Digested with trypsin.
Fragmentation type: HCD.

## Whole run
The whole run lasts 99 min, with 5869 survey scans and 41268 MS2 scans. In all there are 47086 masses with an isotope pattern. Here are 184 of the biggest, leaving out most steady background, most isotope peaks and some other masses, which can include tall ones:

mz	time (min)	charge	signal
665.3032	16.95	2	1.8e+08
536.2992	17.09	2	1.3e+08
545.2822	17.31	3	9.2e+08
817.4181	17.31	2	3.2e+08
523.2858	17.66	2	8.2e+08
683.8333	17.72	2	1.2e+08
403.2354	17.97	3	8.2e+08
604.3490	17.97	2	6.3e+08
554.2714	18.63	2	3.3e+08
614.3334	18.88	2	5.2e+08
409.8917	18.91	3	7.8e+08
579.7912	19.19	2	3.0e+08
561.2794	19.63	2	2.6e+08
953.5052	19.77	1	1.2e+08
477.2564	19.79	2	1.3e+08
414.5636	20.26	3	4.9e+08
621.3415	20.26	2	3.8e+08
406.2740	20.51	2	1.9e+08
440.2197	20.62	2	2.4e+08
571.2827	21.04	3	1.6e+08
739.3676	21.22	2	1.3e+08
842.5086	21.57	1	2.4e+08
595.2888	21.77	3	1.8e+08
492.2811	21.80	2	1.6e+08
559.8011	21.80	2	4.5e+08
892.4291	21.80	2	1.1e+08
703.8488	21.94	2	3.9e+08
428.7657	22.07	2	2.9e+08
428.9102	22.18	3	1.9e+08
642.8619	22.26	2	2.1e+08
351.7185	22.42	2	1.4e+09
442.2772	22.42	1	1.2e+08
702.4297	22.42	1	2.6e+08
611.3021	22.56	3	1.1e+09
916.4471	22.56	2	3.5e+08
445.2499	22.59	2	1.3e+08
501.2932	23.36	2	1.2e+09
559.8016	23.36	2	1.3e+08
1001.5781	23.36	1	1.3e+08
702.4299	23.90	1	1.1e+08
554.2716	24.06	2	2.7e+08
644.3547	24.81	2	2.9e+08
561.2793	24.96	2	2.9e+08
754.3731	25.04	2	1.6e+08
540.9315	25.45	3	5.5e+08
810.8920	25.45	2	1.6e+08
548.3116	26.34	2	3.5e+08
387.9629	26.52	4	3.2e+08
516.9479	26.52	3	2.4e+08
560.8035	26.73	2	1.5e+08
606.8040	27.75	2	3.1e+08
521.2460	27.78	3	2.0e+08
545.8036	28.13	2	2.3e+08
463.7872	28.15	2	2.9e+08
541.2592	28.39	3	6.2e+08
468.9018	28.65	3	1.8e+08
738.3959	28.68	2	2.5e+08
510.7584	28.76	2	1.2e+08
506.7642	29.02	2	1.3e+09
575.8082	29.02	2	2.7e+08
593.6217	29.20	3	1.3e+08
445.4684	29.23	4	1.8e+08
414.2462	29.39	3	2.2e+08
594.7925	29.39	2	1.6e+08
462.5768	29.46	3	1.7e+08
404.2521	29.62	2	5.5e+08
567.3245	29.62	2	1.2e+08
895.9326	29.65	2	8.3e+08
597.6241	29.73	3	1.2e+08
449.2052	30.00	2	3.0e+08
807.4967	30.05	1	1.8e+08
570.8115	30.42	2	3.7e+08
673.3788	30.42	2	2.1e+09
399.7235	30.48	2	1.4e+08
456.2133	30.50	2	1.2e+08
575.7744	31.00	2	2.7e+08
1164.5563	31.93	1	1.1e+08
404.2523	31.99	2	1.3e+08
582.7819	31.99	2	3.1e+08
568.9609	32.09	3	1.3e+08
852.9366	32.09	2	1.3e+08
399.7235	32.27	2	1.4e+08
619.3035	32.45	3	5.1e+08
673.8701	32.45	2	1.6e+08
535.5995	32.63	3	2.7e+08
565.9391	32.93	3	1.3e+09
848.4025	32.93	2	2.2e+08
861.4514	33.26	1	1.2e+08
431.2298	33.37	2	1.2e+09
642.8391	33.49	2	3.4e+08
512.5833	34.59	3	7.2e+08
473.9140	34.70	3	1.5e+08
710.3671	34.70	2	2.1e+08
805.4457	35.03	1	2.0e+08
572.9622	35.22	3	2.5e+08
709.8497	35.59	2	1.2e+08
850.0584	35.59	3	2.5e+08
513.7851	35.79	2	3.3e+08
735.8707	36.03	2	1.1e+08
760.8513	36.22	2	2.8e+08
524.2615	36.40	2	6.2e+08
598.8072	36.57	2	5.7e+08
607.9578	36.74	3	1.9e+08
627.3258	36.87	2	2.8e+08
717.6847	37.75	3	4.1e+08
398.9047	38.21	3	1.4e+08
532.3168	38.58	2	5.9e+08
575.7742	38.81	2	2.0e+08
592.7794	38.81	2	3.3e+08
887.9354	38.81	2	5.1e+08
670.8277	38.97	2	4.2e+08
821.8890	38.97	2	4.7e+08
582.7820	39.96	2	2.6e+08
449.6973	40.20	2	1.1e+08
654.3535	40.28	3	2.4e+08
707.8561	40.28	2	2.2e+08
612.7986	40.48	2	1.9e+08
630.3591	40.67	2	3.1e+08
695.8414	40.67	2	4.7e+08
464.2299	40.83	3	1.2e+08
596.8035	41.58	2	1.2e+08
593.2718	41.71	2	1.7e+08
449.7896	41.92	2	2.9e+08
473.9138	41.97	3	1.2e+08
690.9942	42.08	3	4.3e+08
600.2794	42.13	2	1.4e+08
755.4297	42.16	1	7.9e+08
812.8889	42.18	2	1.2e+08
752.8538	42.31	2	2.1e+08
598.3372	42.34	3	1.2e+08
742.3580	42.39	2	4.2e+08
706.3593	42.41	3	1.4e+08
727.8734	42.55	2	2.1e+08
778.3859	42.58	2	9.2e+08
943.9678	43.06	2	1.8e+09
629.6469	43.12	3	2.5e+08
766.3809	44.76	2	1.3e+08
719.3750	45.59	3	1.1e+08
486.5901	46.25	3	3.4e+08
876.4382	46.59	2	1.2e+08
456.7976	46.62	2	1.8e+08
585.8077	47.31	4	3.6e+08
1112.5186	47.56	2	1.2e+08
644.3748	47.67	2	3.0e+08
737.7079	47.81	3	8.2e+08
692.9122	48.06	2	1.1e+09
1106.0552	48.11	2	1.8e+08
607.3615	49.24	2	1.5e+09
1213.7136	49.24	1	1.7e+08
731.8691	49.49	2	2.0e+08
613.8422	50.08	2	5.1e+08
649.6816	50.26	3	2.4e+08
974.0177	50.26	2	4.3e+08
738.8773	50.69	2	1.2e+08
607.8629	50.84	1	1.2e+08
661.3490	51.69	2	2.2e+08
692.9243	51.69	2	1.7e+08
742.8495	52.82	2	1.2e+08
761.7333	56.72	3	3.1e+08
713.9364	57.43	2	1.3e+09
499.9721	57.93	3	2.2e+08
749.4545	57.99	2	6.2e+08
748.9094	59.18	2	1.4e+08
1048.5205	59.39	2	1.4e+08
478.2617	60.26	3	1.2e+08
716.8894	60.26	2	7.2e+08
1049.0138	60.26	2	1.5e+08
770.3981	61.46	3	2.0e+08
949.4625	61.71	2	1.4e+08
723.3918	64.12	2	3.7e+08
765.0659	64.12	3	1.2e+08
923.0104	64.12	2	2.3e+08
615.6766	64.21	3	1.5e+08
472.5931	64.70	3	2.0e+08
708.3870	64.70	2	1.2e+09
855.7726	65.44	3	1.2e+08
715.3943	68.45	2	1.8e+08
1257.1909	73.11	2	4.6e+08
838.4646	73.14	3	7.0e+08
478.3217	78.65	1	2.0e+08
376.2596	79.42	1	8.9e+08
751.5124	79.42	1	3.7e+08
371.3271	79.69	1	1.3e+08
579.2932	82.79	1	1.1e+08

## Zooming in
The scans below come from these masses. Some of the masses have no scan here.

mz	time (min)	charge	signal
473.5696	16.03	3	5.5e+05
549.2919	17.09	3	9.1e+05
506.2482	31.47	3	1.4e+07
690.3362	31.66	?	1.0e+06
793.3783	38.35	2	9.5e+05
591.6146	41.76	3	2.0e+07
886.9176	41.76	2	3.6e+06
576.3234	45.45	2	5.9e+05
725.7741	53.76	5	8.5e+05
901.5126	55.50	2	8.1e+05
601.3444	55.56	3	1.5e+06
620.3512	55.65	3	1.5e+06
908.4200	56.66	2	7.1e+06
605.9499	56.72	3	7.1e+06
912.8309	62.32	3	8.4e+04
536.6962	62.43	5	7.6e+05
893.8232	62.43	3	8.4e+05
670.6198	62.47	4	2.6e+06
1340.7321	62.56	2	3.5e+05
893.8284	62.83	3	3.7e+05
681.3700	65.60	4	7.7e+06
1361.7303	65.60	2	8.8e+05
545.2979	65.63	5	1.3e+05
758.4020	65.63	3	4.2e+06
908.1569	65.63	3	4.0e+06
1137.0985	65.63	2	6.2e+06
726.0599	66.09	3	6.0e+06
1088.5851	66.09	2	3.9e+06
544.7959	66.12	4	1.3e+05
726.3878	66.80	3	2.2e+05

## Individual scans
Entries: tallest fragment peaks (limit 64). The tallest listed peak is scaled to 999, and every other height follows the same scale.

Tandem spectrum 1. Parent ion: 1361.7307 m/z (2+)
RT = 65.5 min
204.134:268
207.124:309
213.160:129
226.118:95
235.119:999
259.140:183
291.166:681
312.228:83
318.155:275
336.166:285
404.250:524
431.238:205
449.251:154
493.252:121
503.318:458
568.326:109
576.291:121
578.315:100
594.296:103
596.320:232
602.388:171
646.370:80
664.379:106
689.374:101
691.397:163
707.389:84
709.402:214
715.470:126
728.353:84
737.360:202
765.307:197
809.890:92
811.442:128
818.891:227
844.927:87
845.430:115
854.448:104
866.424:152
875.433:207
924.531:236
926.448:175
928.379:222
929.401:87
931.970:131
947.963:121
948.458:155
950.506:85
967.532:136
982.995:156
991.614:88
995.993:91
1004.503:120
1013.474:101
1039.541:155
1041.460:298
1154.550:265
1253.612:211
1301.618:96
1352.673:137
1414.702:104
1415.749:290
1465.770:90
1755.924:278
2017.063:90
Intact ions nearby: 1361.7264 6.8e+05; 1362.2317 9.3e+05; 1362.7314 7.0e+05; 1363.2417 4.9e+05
Peptide: SK[+43.0058]PHTIFLPQHTDADYILVVLSGK, probability 85%
Peaks accounted for:
mz,ion
204.134,y2
259.140,b2
291.166,y3
312.228,int LVV
318.155,int PHT-H2O
336.166,int PHT
404.250,y4
449.251,int PHTI
493.252,b4
503.318,y5
576.291,b5-H2O
594.296,b5
596.320,int PHTIF
602.388,y6
689.374,b6-H2O
707.389,b6
709.402,int PHTIFL
715.470,y7
854.448,b7
866.424,b15++
947.963,b16++
948.458,b16++ iso1
950.506,b8-NH3
967.532,b8
991.614,y9
995.993,b17-NH3++
1004.503,b17++
1755.924,y16

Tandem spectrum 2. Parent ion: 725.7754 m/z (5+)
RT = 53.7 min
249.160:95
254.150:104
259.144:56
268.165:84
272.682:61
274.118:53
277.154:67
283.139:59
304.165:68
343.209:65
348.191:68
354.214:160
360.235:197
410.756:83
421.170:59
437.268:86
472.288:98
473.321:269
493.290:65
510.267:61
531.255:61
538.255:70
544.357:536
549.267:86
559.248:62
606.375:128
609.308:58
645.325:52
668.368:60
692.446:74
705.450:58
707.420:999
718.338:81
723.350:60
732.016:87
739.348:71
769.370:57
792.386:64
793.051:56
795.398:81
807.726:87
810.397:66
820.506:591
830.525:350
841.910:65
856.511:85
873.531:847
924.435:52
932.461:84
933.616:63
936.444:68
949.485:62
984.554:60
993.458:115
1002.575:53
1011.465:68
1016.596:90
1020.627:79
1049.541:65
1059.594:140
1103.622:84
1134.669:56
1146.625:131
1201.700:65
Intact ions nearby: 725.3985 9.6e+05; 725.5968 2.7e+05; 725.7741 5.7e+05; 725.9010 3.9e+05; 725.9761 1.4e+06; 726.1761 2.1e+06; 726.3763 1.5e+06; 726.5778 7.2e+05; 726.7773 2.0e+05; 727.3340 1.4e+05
Peptide: LSAEHGSLHK[+43.0058]NAM[+15.9949]FVPHYNLNANSIIYALKGR, probability 35%
Peaks accounted for:
mz,ion
249.160,int IY-CO
254.150,b3-H2O
272.682,y5++
277.154,int IY
343.209,y3-NH3
348.191,int IYA
354.214,y6++
360.235,y3
410.756,y7++
473.321,y4
510.267,a5
538.255,b5
544.357,y5
609.308,b11++
707.420,y6
718.338,b13++
739.348,int PHYNLN
769.370,b20+++
795.398,b8
820.506,y7
932.461,b9
1020.627,y9
1134.669,y10

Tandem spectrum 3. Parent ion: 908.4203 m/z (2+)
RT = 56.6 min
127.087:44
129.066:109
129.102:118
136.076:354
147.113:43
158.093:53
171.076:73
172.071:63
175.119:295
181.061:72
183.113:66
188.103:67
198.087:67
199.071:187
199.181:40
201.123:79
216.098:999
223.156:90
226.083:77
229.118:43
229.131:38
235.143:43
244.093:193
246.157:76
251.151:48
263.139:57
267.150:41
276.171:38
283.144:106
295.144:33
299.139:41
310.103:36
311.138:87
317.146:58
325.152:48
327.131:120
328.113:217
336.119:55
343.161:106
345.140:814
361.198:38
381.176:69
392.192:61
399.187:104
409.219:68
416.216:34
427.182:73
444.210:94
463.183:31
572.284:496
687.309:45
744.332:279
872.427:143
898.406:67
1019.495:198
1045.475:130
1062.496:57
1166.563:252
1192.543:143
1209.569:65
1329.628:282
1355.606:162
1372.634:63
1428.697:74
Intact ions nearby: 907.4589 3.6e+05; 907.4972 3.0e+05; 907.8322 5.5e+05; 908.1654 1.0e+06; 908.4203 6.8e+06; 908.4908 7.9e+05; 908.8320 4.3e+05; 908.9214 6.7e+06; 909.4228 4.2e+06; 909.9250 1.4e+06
Peptide: TNEVYFFK[+43.0058]GDYYAR, probability 35%
Peaks accounted for:
mz,ion
136.076,imm(Y)
158.093,y1-NH3
175.119,y1
188.103,a2
198.087,b2-H2O
199.071,b2-NH3
201.123,int EV-CO
216.098,b2
226.083,int NE-H2O
229.118,int EV
229.131,y2-NH3
235.143,int VY-CO
244.093,int NE
246.157,y2
263.139,int VY
267.150,int FF-CO
283.144,int YF-CO
295.144,int FF
311.138,int YF
317.146,a3
325.152,int NEV-H2O
327.131,b3-H2O
328.113,b3-NH3
336.119,int GDY
343.161,int NEV
345.140,b3
392.192,y3-NH3
409.219,y3
416.216,a4
427.182,b4-NH3
444.210,b4
572.284,y4
687.309,y5
744.332,y6
898.406,y7-NH3
1045.475,y8-NH3
1062.496,y8
1192.543,y9-NH3
1209.569,y9
1355.606,y10-NH3
1372.634,y10

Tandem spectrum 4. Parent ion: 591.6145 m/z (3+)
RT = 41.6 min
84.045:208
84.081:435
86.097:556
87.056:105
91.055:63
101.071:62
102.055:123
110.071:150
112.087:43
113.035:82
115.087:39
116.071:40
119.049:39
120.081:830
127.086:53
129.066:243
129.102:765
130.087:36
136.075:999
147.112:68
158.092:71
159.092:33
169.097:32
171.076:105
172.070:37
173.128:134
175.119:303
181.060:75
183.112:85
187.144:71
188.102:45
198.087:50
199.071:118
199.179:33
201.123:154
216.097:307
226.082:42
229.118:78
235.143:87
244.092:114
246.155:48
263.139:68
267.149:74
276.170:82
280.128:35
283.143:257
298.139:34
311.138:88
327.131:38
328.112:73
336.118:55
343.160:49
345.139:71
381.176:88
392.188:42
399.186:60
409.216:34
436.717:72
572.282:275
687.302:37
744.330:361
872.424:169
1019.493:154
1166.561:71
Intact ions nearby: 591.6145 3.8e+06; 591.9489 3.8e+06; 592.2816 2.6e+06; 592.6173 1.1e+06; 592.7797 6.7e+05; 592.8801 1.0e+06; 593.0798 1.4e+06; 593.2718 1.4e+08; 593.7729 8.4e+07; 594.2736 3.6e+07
Peptide: TNEVYFFKGDYYAR, probability 99%
Peaks accounted for:
mz,ion
84.045,imm(E-H2O)
84.081,imm(K-NH3)
87.056,imm(N)
102.055,imm(E)
112.087,imm(R-NH3)
120.081,imm(F)
136.075,imm(Y)
158.092,y1-NH3
175.119,y1
188.102,a2
198.087,b2-H2O
199.071,b2-NH3
201.123,int EV-CO
216.097,b2
226.082,int NE-H2O
229.118,int EV
235.143,int VY-CO
244.092,int NE
246.155,y2
263.139,int VY
276.170,int FK
283.143,int YF-CO
311.138,int YF
327.131,b3-H2O
328.112,b3-NH3
336.118,int GDY
343.160,int NEV
345.139,b3
392.188,y3-NH3
409.216,y3
436.717,y7++
572.282,y4
687.302,y5
744.330,y6
872.424,y7
1019.493,y8
1166.561,y9

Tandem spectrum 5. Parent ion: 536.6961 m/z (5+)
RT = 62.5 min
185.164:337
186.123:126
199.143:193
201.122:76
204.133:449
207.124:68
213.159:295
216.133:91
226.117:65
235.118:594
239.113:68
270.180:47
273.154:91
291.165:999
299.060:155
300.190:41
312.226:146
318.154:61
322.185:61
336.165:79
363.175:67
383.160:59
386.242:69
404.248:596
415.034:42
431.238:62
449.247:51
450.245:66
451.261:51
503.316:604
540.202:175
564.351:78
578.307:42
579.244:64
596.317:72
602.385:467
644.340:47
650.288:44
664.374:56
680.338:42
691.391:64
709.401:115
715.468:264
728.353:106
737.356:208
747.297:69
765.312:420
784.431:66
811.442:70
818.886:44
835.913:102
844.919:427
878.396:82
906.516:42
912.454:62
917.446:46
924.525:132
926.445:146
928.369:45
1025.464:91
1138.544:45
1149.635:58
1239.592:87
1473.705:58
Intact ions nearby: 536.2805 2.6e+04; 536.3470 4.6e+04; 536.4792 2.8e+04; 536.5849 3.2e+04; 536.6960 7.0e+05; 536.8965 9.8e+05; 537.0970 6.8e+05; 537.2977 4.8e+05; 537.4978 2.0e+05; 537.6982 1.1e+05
Against scan 1, this peptide measures about 43.00 Da lighter. Shared peaks include scan 1's y2, y3, y4, y5, y6 and y7. Shifted by that mass: scan 1's b2 to 216.133, b4 to 450.245, b6 to 664.374, b7 to 811.442, b8 to 924.525.
Peptide: SKPHTIFLPQHTDADYILVVLSGK, probability 99%
Peaks accounted for:
mz,ion
185.164,int LV-CO
186.123,y2-H2O
199.143,int VV
201.122,int LS
204.133,y2
207.124,int PH-CO
213.159,int LV
216.133,b2
226.117,int PQ
235.118,int PH
239.113,int HT
273.154,y3-H2O
291.165,y3
300.190,int VLS
312.226,int LVV
318.154,int PHT-H2O
336.165,int PHT
363.175,int PQH
386.242,y4-H2O
404.248,y4
449.247,int PHTI
450.245,b4
503.316,y5
596.317,int PHTIF
602.385,y6
650.288,int PQHTDA
664.374,b6
709.401,int PHTIFL
715.468,y7
811.442,b7
835.913,b15-H2O++
844.919,b15++
906.516,b8-H2O
917.446,b16-H2O++
924.525,b8
926.445,b16++
1149.635,b10

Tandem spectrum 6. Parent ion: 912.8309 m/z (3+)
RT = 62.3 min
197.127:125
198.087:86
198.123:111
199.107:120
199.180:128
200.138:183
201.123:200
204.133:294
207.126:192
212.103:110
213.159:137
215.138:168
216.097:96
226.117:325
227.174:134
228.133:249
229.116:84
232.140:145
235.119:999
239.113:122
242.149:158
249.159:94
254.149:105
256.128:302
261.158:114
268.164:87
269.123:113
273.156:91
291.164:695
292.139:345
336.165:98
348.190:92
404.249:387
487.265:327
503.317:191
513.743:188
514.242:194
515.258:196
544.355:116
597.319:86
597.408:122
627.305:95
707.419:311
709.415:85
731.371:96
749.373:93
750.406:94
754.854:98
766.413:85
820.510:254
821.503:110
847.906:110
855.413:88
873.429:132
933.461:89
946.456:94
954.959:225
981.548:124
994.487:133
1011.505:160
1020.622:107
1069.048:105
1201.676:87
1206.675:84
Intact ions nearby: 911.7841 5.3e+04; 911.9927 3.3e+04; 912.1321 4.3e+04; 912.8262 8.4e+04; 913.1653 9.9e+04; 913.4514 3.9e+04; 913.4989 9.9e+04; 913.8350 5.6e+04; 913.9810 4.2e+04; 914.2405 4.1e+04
Peptide: SKPH[+57.0215]TIFLPQHTDADYILVVLSGK, probability 20%; or SK[+57.0215]PHTIFLPQHTDADYILVVLSGK, probability 15%
Fragments explained for the leading candidate:
mz,ion
198.123,b2-H2O
199.107,b2-NH3
204.133,y2
273.156,y3-H2O
291.164,y3
404.249,y4
503.317,y5
873.429,b15++
946.456,b16-NH3++
954.959,b16++
981.548,b8
1011.505,b17++

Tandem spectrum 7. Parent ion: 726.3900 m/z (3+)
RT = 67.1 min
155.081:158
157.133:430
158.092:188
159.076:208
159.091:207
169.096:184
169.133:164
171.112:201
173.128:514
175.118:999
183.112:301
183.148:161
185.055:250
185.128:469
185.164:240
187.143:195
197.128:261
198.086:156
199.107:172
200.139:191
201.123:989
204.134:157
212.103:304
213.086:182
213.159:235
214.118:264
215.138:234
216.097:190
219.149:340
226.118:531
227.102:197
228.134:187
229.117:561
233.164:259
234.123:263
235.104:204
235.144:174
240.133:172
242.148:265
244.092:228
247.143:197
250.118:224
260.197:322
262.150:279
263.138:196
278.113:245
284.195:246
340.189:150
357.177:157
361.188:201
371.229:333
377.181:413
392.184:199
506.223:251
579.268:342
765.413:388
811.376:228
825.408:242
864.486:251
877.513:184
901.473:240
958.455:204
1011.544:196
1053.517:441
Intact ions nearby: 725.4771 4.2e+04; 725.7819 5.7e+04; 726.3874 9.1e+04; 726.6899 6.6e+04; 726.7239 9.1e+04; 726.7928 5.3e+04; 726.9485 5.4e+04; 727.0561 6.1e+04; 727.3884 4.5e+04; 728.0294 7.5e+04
Peptide: KN[+0.9840]PQLQDLDIFVNYVEIK, probability 30%; or KNPQ[+0.9840]LQDLDIFVNYVEIK, probability 25%; or KNPQLQ[+0.9840]DLDIFVNYVEIK, probability 25%
Fragments explained for the leading candidate:
mz,ion
226.118,b2-H2O
227.102,b2-NH3
260.197,y2
371.229,y3-H2O
765.413,y6
825.408,b7
864.486,y7
1011.544,y8
1053.517,b9

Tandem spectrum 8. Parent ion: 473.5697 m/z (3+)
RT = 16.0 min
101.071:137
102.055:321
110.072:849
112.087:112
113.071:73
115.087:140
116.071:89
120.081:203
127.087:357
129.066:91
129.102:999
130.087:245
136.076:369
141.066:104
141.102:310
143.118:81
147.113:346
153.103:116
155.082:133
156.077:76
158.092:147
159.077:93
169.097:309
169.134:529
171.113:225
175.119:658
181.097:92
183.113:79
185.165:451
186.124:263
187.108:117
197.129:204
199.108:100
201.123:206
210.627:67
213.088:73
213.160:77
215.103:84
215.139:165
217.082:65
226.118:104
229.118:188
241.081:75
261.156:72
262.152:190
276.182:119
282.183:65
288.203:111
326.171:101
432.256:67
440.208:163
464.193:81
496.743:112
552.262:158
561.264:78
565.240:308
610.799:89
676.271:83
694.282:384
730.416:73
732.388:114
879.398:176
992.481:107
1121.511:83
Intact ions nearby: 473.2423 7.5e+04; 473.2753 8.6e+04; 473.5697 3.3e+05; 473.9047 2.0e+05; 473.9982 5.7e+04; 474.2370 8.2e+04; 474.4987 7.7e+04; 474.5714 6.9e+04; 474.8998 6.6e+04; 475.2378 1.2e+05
Peptide: TPVELK[+57.0215]ETC[+57.0215]ER, probability 90%
Peaks accounted for:
mz,ion
102.055,imm(E)
112.087,imm(R-NH3)
158.092,y1-NH3
171.113,a2
175.119,y1
181.097,b2-H2O
199.108,b2
326.171,int PVE
440.208,y6++
464.193,y3
496.743,y7++
552.262,y8-H2O++
561.264,y8++
565.240,y4
610.799,y9++
676.271,y5-H2O
694.282,y5
879.398,y6
992.481,y7
1121.511,y8

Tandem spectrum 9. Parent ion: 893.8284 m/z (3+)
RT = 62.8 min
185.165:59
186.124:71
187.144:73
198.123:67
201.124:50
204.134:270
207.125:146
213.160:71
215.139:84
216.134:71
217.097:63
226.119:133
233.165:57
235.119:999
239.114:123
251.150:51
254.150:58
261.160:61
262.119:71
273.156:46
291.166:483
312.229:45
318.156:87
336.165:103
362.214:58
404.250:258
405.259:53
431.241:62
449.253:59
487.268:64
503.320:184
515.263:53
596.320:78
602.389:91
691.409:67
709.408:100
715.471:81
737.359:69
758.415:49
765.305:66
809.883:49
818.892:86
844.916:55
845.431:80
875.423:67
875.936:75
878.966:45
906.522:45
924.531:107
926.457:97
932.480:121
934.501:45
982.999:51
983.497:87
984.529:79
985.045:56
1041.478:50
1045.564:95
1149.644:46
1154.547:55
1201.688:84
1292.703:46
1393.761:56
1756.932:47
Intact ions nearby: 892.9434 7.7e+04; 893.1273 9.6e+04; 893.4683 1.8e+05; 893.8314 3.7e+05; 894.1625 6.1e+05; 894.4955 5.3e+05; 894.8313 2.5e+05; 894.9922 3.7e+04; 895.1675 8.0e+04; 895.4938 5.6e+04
Same neutral mass as scan 5, at another charge and at about the same time. Shared peaks include scan 5's b15++, b16++, y2, y3, y4, y5, y6 and y7.
Peptide: SKPHTIFLPQHTDADYILVVLSGK, probability 90%
Peaks accounted for:
mz,ion
186.124,y2-H2O
198.123,b2-H2O
204.134,y2
216.134,b2
273.156,y3-H2O
291.166,y3
312.229,int LVV
318.156,int PHT-H2O
336.165,int PHT
404.250,y4
449.253,int PHTI
503.320,y5
596.320,int PHTIF
602.389,y6
709.408,int PHTIFL
715.471,y7
844.916,b15++
906.522,b8-H2O
924.531,b8
926.457,b16++
982.999,b17++
983.497,b17++ iso1
1149.644,b10
1292.703,y12
1393.761,y13

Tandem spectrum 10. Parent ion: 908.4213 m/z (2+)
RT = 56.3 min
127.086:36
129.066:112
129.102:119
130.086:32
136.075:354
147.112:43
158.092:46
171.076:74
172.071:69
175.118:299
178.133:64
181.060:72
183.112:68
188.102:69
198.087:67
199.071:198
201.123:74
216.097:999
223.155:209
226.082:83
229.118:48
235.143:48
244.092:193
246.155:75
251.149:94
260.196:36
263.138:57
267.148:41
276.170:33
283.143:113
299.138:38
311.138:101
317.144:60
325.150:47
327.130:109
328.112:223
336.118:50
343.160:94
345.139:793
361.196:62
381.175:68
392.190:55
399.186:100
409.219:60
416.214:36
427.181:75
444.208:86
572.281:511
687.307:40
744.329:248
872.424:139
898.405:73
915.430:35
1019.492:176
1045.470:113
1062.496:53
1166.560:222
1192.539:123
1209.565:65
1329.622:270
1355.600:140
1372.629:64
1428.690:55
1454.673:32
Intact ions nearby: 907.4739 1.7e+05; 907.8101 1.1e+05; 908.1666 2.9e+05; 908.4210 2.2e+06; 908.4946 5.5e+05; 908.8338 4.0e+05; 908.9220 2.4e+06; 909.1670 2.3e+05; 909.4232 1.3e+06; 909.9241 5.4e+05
Relative to scan 4, the neutral mass is about 43.01 Da heavier. Shared peaks include that scan's b2, b3, y1, y2, y3, y4, y5 and y6. Shifted by that mass: scan 4's y7 to 915.430, y8 to 1062.496, y9 to 1209.565.
Peptide: TNEVYFFK[+43.0058]GDYYAR, probability 85%
Peaks accounted for:
mz,ion
136.075,imm(Y)
158.092,y1-NH3
175.118,y1
188.102,a2
198.087,b2-H2O
199.071,b2-NH3
201.123,int EV-CO
216.097,b2
226.082,int NE-H2O
229.118,int EV
235.143,int VY-CO
244.092,int NE
246.155,y2
263.138,int VY
283.143,int YF-CO
311.138,int YF
317.144,a3
325.150,int NEV-H2O
327.130,b3-H2O
328.112,b3-NH3
336.118,int GDY
343.160,int NEV
345.139,b3
392.190,y3-NH3
409.219,y3
416.214,a4
427.181,b4-NH3
444.208,b4
572.281,y4
687.307,y5
744.329,y6
898.405,y7-NH3
915.430,y7
1045.470,y8-NH3
1062.496,y8
1192.539,y9-NH3
1209.565,y9
1355.600,y10-NH3
1372.629,y10
1454.673,y11-NH3

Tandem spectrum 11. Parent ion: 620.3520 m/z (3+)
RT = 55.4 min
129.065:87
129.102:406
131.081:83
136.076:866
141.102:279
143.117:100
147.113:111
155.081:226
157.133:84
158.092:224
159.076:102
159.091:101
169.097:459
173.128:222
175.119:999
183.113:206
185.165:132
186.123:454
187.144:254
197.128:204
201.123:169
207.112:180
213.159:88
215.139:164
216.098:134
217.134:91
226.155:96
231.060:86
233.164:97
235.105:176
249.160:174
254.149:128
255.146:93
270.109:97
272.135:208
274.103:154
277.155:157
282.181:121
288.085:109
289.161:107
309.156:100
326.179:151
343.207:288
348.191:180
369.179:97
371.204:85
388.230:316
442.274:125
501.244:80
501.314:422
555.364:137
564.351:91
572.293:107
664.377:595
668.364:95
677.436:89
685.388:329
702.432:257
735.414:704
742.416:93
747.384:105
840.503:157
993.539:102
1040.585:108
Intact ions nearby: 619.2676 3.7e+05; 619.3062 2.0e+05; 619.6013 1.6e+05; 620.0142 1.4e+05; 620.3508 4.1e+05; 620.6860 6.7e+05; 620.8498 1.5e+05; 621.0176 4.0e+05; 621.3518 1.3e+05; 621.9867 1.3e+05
Peptide: GDTIK[+57.0215]LPAGTIAYLVNR, probability 70%
Peaks accounted for:
mz,ion
129.065,int AG
131.081,int GT-CO
136.076,imm(Y)
141.102,int PA-CO
158.092,y1-NH3
159.076,int GT
169.097,int PA
175.119,y1
185.165,int LV-CO
187.144,int TI-CO
197.128,int TI-H2O
213.159,int LV
215.139,int TI
249.160,int YL-CO
272.135,y2-NH3
274.103,b3
277.155,int YL
282.181,int LPA
289.161,y2
348.191,int IAY
369.179,b4-H2O
371.204,y3-NH3
388.230,y3
501.314,y4
664.377,y5
668.364,b6-NH3
685.388,b6
735.414,y6
993.539,b10-H2O

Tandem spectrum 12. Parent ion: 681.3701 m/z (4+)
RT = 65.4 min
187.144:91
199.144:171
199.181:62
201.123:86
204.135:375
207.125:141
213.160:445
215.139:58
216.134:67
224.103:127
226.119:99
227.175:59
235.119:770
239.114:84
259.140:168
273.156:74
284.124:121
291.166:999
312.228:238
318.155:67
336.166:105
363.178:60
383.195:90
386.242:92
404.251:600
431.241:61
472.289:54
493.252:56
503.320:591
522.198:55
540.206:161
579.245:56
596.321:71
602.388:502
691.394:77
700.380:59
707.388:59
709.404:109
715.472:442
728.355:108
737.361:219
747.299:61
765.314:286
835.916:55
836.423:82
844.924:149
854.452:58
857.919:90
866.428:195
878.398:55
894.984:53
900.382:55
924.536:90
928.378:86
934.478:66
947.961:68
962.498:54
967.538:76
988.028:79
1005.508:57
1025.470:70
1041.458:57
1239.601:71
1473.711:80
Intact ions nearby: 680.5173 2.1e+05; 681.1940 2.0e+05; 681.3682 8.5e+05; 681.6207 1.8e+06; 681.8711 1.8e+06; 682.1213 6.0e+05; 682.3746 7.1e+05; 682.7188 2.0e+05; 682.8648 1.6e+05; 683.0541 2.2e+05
The same neutral mass as scan 1, in a different charge state and at about the same time. Recurring here: that scan's b15++, b16++, y2, y3, y4, y5, y6 and y7.
Peptide: SK[+43.0058]PHTIFLPQHTDADYILVVLSGK, probability 70%; or [+43.0058]-SKPHTIFLPQHTDADYILVVLSGK, probability 20%
Fragments explained for the leading candidate:
mz,ion
187.144,int TI-CO
199.144,int VV
199.181,int IL-CO
201.123,int LS
204.135,y2
207.125,int PH-CO
213.160,int LV
215.139,int TI
226.119,int PQ
227.175,int IL
235.119,int PH
239.114,int HT
259.140,b2
273.156,y3-H2O
291.166,y3
312.228,int LVV
318.155,int PHT-H2O
336.166,int PHT
363.178,int PQH
386.242,y4-H2O
404.251,y4
493.252,b4
503.320,y5
596.321,int PHTIF
602.388,y6
707.388,b6
709.404,int PHTIFL
715.472,y7
854.452,b7
857.919,b15-NH3++
866.428,b15++
947.961,b16++
967.538,b8

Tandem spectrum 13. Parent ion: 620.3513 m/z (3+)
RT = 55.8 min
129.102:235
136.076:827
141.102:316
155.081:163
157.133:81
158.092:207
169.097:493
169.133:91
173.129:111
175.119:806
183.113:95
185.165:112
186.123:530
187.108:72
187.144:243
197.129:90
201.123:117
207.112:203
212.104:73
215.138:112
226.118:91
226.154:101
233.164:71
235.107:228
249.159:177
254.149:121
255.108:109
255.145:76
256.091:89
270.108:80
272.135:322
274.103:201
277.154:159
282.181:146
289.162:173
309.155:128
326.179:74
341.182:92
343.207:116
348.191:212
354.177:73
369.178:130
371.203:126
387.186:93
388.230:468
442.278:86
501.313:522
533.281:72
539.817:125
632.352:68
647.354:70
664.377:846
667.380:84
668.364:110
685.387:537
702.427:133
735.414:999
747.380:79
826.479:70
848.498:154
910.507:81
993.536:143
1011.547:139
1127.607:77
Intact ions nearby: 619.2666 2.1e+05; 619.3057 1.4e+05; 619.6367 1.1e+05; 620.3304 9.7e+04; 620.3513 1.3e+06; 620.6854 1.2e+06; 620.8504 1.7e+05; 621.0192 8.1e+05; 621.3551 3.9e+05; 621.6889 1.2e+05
Peptide: GDTIK[+57.0215]LPAGTIAYLVNR, probability 75%
Peaks accounted for:
mz,ion
136.076,imm(Y)
141.102,int PA-CO
158.092,y1-NH3
169.097,int PA
175.119,y1
187.144,int TI-CO
197.129,int TI-H2O
207.112,int AY-CO
215.138,int TI
226.118,int PAG
235.107,int AY
249.159,int YL-CO
256.091,b3-H2O
272.135,y2-NH3
274.103,b3
277.154,int YL
282.181,int LPA
289.162,y2
348.191,int IAY
369.178,b4-H2O
371.203,y3-NH3
387.186,b4
388.230,y3
501.313,y4
647.354,y5-NH3
664.377,y5
667.380,b6-H2O
668.364,b6-NH3
685.387,b6
735.414,y6
848.498,y7
993.536,b10-H2O
1011.547,b10

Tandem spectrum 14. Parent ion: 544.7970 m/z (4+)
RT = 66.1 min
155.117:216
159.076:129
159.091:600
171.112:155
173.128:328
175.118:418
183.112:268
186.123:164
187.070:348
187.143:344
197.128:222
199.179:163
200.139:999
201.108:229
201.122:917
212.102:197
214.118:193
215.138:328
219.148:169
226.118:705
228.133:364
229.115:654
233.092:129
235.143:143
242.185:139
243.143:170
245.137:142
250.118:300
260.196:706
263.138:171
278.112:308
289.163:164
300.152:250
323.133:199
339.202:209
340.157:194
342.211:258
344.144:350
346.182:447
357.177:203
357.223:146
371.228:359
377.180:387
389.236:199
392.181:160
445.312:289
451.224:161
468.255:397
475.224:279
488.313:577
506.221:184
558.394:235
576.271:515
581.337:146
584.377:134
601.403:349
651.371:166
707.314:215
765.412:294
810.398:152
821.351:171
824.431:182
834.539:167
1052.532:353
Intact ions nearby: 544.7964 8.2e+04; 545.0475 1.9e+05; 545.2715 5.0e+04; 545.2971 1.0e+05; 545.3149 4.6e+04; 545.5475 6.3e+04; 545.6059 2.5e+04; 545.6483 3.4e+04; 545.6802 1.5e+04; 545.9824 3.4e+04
Peptide: KNPQLQDLDIFVNYVEIK, probability 99%
Peaks accounted for:
mz,ion
226.118,b2-NH3
242.185,y2-H2O
243.143,b2
260.196,y2
339.202,int PQL
344.144,int DLD
357.177,int LQD
371.228,y3-H2O
377.180,int VNY
389.236,y3
392.181,int YVE
451.224,b4-NH3
468.255,b4
488.313,y4
506.221,int NYVE
581.337,b5
651.371,y5
765.412,y6
824.431,b7
1052.532,b9

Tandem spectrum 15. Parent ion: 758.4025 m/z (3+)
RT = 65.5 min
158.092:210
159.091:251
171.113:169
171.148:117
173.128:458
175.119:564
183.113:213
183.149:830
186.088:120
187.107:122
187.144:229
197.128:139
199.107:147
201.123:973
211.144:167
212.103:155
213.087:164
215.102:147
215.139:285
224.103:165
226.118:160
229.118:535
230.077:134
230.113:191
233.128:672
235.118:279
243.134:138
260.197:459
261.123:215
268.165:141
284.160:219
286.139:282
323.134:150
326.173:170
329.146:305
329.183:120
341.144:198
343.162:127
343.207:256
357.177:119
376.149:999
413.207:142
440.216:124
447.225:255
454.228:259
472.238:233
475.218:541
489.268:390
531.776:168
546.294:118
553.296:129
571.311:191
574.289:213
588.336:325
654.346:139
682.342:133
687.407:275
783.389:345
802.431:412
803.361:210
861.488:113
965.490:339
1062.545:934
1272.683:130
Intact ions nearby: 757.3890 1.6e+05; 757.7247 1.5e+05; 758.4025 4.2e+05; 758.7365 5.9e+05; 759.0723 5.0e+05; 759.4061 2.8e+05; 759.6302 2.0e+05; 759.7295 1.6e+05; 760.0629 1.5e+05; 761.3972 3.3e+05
Peptide: VEGATLETVTPIPYDVVNDLK, probability 99%
Peaks accounted for:
mz,ion
201.123,a2
212.103,int GAT-H2O
229.118,b2
230.113,int GAT
260.197,y2
286.139,b3
329.146,int VND
329.183,a4
343.162,int NDL
357.177,b4
376.149,int PYD
440.216,b5-H2O
472.238,y4-NH3
475.218,int PYDV
489.268,y4
531.776,y9++
553.296,b6-H2O
571.311,b6
574.289,int PYDVV
588.336,y5
682.342,b7-H2O
687.407,y6
783.389,b8-H2O
802.431,y7
965.490,y8
1062.545,y9
1272.683,y11

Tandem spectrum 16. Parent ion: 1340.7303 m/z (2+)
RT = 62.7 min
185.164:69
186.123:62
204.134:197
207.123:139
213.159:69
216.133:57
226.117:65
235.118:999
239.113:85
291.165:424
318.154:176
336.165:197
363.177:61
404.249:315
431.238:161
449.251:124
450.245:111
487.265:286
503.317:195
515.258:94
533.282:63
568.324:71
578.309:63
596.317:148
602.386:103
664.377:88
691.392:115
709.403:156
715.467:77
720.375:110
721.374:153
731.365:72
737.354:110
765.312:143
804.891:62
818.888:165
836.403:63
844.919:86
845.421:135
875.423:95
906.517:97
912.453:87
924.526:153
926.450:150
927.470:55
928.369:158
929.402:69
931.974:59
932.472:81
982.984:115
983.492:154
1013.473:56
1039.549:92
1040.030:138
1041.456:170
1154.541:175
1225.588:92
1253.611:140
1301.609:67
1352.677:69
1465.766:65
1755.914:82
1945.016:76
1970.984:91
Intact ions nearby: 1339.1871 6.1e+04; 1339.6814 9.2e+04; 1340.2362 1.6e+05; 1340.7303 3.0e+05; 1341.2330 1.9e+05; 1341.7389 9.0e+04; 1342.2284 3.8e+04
Peptide: SKPHTIFLPQHTDADYILVVLSGK via the M+1 peak, probability 99%
Peaks accounted for:
mz,ion
186.123,y2-H2O
204.134,y2
216.133,b2
291.165,y3
318.154,int PHT-H2O
336.165,int PHT
363.177,int PQH
404.249,y4
449.251,int PHTI
450.245,b4
503.317,y5
533.282,b5-H2O
596.317,int PHTIF
602.386,y6
664.377,b6
709.403,int PHTIFL
715.467,y7
836.403,b15-NH3++
844.919,b15++
845.421,b15++ iso1
906.517,b8-H2O
924.526,b8
926.450,b16++
982.984,b17++
983.492,b17++ iso1
1755.914,y16

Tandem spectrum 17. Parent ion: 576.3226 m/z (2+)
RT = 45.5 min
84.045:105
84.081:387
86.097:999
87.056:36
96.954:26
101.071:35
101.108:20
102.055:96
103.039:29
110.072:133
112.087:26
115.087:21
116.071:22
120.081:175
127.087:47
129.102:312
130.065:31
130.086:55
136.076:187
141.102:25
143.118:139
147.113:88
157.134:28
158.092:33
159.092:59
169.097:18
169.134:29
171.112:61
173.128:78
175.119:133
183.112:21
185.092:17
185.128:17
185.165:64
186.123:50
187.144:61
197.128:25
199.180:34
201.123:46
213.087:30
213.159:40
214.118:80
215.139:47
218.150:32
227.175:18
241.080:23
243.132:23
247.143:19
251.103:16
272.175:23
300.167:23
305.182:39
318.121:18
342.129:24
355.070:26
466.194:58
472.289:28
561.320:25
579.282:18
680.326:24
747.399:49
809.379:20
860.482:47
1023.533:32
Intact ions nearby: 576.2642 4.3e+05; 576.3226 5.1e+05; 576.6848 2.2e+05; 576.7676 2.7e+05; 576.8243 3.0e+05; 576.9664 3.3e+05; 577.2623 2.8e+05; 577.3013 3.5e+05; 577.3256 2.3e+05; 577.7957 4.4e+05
Peptide: KYLWILC[+57.0215]R, probability 99%
Peaks accounted for:
mz,ion
84.081,imm(K-NH3)
86.097,imm(L/I)
101.108,a1
112.087,imm(R-NH3)
136.076,imm(Y)
158.092,y1-NH3
159.092,imm(W)
175.119,y1
318.121,y2-NH3
561.320,y4
747.399,y5
860.482,y6

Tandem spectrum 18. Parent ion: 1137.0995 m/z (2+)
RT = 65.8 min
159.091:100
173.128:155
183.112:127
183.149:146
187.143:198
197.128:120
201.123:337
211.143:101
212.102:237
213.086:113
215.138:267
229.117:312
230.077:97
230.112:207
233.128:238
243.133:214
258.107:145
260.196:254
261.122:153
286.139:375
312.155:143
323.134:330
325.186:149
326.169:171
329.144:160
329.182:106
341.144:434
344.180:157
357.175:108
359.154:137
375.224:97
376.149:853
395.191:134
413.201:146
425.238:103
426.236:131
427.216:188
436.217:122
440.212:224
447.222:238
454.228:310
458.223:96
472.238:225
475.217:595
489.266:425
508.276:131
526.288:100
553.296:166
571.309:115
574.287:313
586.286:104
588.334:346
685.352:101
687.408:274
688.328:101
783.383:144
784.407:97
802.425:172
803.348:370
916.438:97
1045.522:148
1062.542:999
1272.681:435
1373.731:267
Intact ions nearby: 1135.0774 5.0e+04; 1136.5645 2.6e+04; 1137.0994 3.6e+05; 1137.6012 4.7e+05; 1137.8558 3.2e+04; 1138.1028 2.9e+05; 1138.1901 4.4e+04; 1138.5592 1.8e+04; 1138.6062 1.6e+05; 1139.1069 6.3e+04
Same neutral mass as scan 15, at another charge and at about the same time. The peaks in common include that scan's b6, y2, y4, y5, y6, y7, y9 and y11.
Peptide: VEGATLETVTPIPYDVVNDLK, probability 99%
Peaks accounted for:
mz,ion
201.123,a2
212.102,int GAT-H2O
229.117,b2
230.112,int GAT
258.107,int EGA
260.196,y2
286.139,b3
326.169,int TLE-H2O
329.144,int VND
329.182,a4
344.180,int TLE
357.175,b4
359.154,int EGAT
375.224,y3
376.149,int PYD
440.212,b5-H2O
458.223,b5
472.238,y4-NH3
475.217,int PYDV
489.266,y4
553.296,b6-H2O
571.309,b6
574.287,int PYDVV
586.286,int PIPYD
588.334,y5
685.352,int PIPYDV
687.408,y6
688.328,int PYDVVN
783.383,b8-H2O
784.407,y7-H2O
802.425,y7
1045.522,y9-NH3
1062.542,y9
1272.681,y11
1373.731,y12

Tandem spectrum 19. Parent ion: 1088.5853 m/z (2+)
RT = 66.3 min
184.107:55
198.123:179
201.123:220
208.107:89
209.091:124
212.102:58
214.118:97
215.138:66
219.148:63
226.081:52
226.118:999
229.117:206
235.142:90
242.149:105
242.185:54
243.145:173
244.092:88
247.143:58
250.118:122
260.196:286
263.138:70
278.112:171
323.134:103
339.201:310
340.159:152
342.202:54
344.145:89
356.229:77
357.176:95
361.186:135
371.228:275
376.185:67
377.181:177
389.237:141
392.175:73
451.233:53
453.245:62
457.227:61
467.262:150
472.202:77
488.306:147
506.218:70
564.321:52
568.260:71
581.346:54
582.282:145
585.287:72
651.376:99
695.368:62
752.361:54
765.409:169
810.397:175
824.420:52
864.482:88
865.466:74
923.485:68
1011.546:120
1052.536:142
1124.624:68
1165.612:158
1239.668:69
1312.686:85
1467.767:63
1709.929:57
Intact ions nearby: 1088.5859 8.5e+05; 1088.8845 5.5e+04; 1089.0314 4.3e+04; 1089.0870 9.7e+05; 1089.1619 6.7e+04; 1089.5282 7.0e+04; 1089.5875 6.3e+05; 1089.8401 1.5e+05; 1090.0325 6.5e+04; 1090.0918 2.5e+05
The same neutral mass as scan 14, at another charge and at about the same time. Recurring here: that scan's b5, b7, b9, y2, y3, y4, y5 and y6.
Peptide: KNPQLQDLDIFVNYVEIK, probability 99%
Peaks accounted for:
mz,ion
184.107,int NP-CO
201.123,int DL-CO
212.102,int NP
214.118,int VN
219.148,int FV-CO
226.118,b2-NH3
229.117,int DL
235.142,int YV-CO
242.149,int QL
242.185,y2-H2O
243.145,b2
244.092,int QD
247.143,int FV
250.118,int NY-CO
260.196,y2
263.138,int YV
278.112,int NY
339.201,int PQL
340.159,int NPQ
342.202,int LDI
344.145,int DLD
357.176,int LQD
361.186,int FVN
371.228,y3-H2O
376.185,int DIF
377.181,int VNY
389.237,y3
451.233,b4-NH3
453.245,int NPQL
457.227,int DLDI
467.262,int PQLQ
472.202,int QDLD
488.306,y4
564.321,b5-NH3
581.346,b5
582.282,int PQLQD
651.376,y5
695.368,int PQLQDL
765.409,y6
824.420,b7
864.482,y7
1011.546,y8
1052.536,b9
1124.624,y9
1165.612,b10
1239.668,y10
1312.686,b11
1467.767,y12

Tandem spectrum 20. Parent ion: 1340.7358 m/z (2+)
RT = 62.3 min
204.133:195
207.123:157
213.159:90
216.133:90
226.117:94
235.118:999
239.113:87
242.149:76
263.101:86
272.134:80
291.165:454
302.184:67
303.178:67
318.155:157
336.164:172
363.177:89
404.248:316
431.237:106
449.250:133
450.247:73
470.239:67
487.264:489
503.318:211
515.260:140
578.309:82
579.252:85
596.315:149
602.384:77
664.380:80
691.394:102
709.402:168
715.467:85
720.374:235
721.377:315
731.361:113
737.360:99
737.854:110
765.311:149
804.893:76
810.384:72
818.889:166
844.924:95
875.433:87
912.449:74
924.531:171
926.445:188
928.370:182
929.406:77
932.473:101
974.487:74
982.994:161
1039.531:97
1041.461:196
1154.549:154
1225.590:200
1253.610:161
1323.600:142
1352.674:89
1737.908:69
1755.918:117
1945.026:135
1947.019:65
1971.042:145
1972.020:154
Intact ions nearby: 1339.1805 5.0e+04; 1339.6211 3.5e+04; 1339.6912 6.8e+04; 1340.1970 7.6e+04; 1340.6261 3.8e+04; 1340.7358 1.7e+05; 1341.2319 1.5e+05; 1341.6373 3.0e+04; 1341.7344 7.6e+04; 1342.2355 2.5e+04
Peptide: SKPHTIFLPQHTDADYILVVLSGK via the M+1 peak, probability 99%
Peaks accounted for:
mz,ion
204.133,y2
216.133,b2
291.165,y3
318.155,int PHT-H2O
336.164,int PHT
363.177,int PQH
404.248,y4
449.250,int PHTI
450.247,b4
503.318,y5
579.252,int PQHTD
596.315,int PHTIF
602.384,y6
664.380,b6
709.402,int PHTIFL
715.467,y7
844.924,b15++
924.531,b8
926.445,b16++
974.487,b17-NH3++
982.994,b17++
1039.531,b18++
1737.908,y16-H2O
1755.918,y16

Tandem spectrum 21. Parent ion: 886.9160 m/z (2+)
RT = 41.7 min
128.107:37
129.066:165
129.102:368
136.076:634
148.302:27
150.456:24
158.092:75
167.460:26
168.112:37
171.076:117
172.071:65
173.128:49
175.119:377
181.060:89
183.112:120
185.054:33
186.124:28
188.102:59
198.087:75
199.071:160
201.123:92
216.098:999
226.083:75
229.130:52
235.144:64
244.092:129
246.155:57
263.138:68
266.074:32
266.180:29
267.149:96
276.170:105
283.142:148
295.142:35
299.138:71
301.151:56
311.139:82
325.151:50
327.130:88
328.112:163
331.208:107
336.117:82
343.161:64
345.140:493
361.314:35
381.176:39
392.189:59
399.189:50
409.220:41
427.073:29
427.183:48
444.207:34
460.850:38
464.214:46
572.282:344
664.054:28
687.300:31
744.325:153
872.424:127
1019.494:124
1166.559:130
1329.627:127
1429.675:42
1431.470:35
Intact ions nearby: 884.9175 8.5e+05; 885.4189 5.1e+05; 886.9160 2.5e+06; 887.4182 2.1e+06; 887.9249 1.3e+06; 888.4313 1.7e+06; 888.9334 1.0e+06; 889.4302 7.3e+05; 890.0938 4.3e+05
Same neutral mass as scan 4, in a different charge state and at about the same time. The peaks in common include scan 4's y1, y2, y3, y4, y6, y7, y8 and y9.
Peptide: TNEVYFFKGDYYAR, probability 99%
Peaks accounted for:
mz,ion
136.076,imm(Y)
158.092,y1-NH3
175.119,y1
186.124,int KG
188.102,a2
198.087,b2-H2O
199.071,b2-NH3
216.098,b2
226.083,int NE-H2O
229.130,y2-NH3
235.144,int VY-CO
244.092,int NE
246.155,y2
263.138,int VY
267.149,int FF-CO
276.170,int FK
283.142,int YF-CO
295.142,int FF
301.151,int KGD
311.139,int YF
325.151,int NEV-H2O
327.130,b3-H2O
328.112,b3-NH3
336.117,int GDY
343.161,int NEV
345.140,b3
392.189,y3-NH3
409.220,y3
427.183,b4-NH3
444.207,b4
464.214,int KGDY
572.282,y4
744.325,y6
872.424,y7
1019.494,y8
1166.559,y9
1329.627,y10

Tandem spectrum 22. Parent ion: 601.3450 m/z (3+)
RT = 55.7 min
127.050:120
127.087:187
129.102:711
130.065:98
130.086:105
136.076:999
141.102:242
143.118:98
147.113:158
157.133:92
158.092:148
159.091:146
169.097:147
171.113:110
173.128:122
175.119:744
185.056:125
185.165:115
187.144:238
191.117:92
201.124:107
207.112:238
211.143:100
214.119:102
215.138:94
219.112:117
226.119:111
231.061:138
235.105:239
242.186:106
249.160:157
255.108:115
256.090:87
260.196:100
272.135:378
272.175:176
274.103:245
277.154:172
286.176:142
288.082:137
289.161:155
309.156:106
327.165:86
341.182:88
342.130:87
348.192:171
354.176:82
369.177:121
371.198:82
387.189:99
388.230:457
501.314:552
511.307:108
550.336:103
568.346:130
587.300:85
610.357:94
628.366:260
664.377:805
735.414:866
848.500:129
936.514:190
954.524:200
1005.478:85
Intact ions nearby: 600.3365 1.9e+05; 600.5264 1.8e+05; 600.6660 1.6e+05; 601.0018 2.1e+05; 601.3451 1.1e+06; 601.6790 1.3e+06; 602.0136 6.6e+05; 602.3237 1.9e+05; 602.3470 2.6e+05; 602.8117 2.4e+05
Peptide: GDTIKLPAGTIAYLVNR, probability 99%
Peaks accounted for:
mz,ion
136.076,imm(Y)
141.102,int PA-CO
158.092,y1-NH3
169.097,int PA
175.119,y1
187.144,int TI-CO
207.112,int AY-CO
211.143,int LP
214.119,int VN
215.138,int TI
226.119,int PAG
235.105,int AY
242.186,int IK
249.160,int YL-CO
256.090,b3-H2O
272.135,y2-NH3
274.103,b3
277.154,int YL
286.176,int TIA
289.161,y2
327.165,int PAGT
348.192,int IAY
369.177,b4-H2O
387.189,b4
388.230,y3
501.314,y4
610.357,b6-H2O
628.366,b6
664.377,y5
735.414,y6
848.500,y7
936.514,b10-H2O
954.524,b10

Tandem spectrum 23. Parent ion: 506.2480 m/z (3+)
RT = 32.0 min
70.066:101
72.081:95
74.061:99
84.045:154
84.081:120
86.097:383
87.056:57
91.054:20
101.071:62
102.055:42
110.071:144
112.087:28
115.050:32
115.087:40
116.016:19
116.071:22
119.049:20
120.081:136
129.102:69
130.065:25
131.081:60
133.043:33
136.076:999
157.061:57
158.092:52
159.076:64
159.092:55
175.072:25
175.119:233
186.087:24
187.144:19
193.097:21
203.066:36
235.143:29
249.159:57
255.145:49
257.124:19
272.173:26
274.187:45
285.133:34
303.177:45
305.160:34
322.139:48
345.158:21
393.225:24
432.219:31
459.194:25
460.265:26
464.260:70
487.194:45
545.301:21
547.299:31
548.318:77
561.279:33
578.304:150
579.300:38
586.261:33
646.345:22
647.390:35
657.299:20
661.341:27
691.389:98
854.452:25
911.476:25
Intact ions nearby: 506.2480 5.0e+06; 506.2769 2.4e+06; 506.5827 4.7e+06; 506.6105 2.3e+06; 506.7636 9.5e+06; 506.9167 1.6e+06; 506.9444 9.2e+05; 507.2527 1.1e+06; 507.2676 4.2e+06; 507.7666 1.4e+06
Peptide: SDFHVAAQNSWVR, probability 99%
Peaks accounted for:
mz,ion
72.081,imm(V)
84.045,imm(Q-NH3)
87.056,imm(N)
101.071,imm(Q)
110.071,imm(H)
112.087,imm(R-NH3)
120.081,imm(F)
158.092,y1-NH3
159.092,imm(W)
175.072,a2
175.119,y1
203.066,b2
274.187,y2
322.139,a3
460.265,y3
487.194,b4
547.299,y4
586.261,b5
657.299,b6
661.341,y5
Looks chimeric with: TGYINAAFR (2+), giving b2 159.076, y3 393.225, y4 464.260, y5 578.304, y6 691.389, y7 854.452, y8 911.476

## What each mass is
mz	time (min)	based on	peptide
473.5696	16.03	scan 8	TPVELK[+57.0215]ETC[+57.0215]ER
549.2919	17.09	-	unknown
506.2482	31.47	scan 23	SDFHVAAQNSWVR
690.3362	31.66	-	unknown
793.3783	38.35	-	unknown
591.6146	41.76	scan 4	TNEVYFFKGDYYAR
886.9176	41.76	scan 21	TNEVYFFKGDYYAR
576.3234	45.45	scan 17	KYLWILC[+57.0215]R
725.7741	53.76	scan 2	LSAEHGSLHK[+43.0058]NAM[+15.9949]FVPHYNLNANSIIYALKGR (only a guess)
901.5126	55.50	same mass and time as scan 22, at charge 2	GDTIKLPAGTIAYLVNR
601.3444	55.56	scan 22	GDTIKLPAGTIAYLVNR
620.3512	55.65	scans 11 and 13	GDTIK[+57.0215]LPAGTIAYLVNR (uncertain)
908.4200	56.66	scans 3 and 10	TNEVYFFK[+43.0058]GDYYAR
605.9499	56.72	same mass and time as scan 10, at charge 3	TNEVYFFK[+43.0058]GDYYAR
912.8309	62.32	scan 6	SKPH[+57.0215]TIFLPQHTDADYILVVLSGK (only a guess)
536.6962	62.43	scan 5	SKPHTIFLPQHTDADYILVVLSGK
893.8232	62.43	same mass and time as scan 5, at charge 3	SKPHTIFLPQHTDADYILVVLSGK
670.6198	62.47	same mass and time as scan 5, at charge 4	SKPHTIFLPQHTDADYILVVLSGK
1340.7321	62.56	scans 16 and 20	SKPHTIFLPQHTDADYILVVLSGK via the M+1 peak
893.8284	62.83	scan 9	SKPHTIFLPQHTDADYILVVLSGK
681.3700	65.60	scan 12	SK[+43.0058]PHTIFLPQHTDADYILVVLSGK (site uncertain)
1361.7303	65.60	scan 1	SK[+43.0058]PHTIFLPQHTDADYILVVLSGK
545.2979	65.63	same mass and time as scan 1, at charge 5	SK[+43.0058]PHTIFLPQHTDADYILVVLSGK
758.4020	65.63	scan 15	VEGATLETVTPIPYDVVNDLK
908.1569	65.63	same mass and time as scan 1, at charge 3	SK[+43.0058]PHTIFLPQHTDADYILVVLSGK
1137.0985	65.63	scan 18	VEGATLETVTPIPYDVVNDLK
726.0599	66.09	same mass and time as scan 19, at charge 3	KNPQLQDLDIFVNYVEIK
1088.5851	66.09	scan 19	KNPQLQDLDIFVNYVEIK
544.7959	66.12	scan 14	KNPQLQDLDIFVNYVEIK
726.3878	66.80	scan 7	KN[+0.9840]PQLQDLDIFVNYVEIK (only a guess)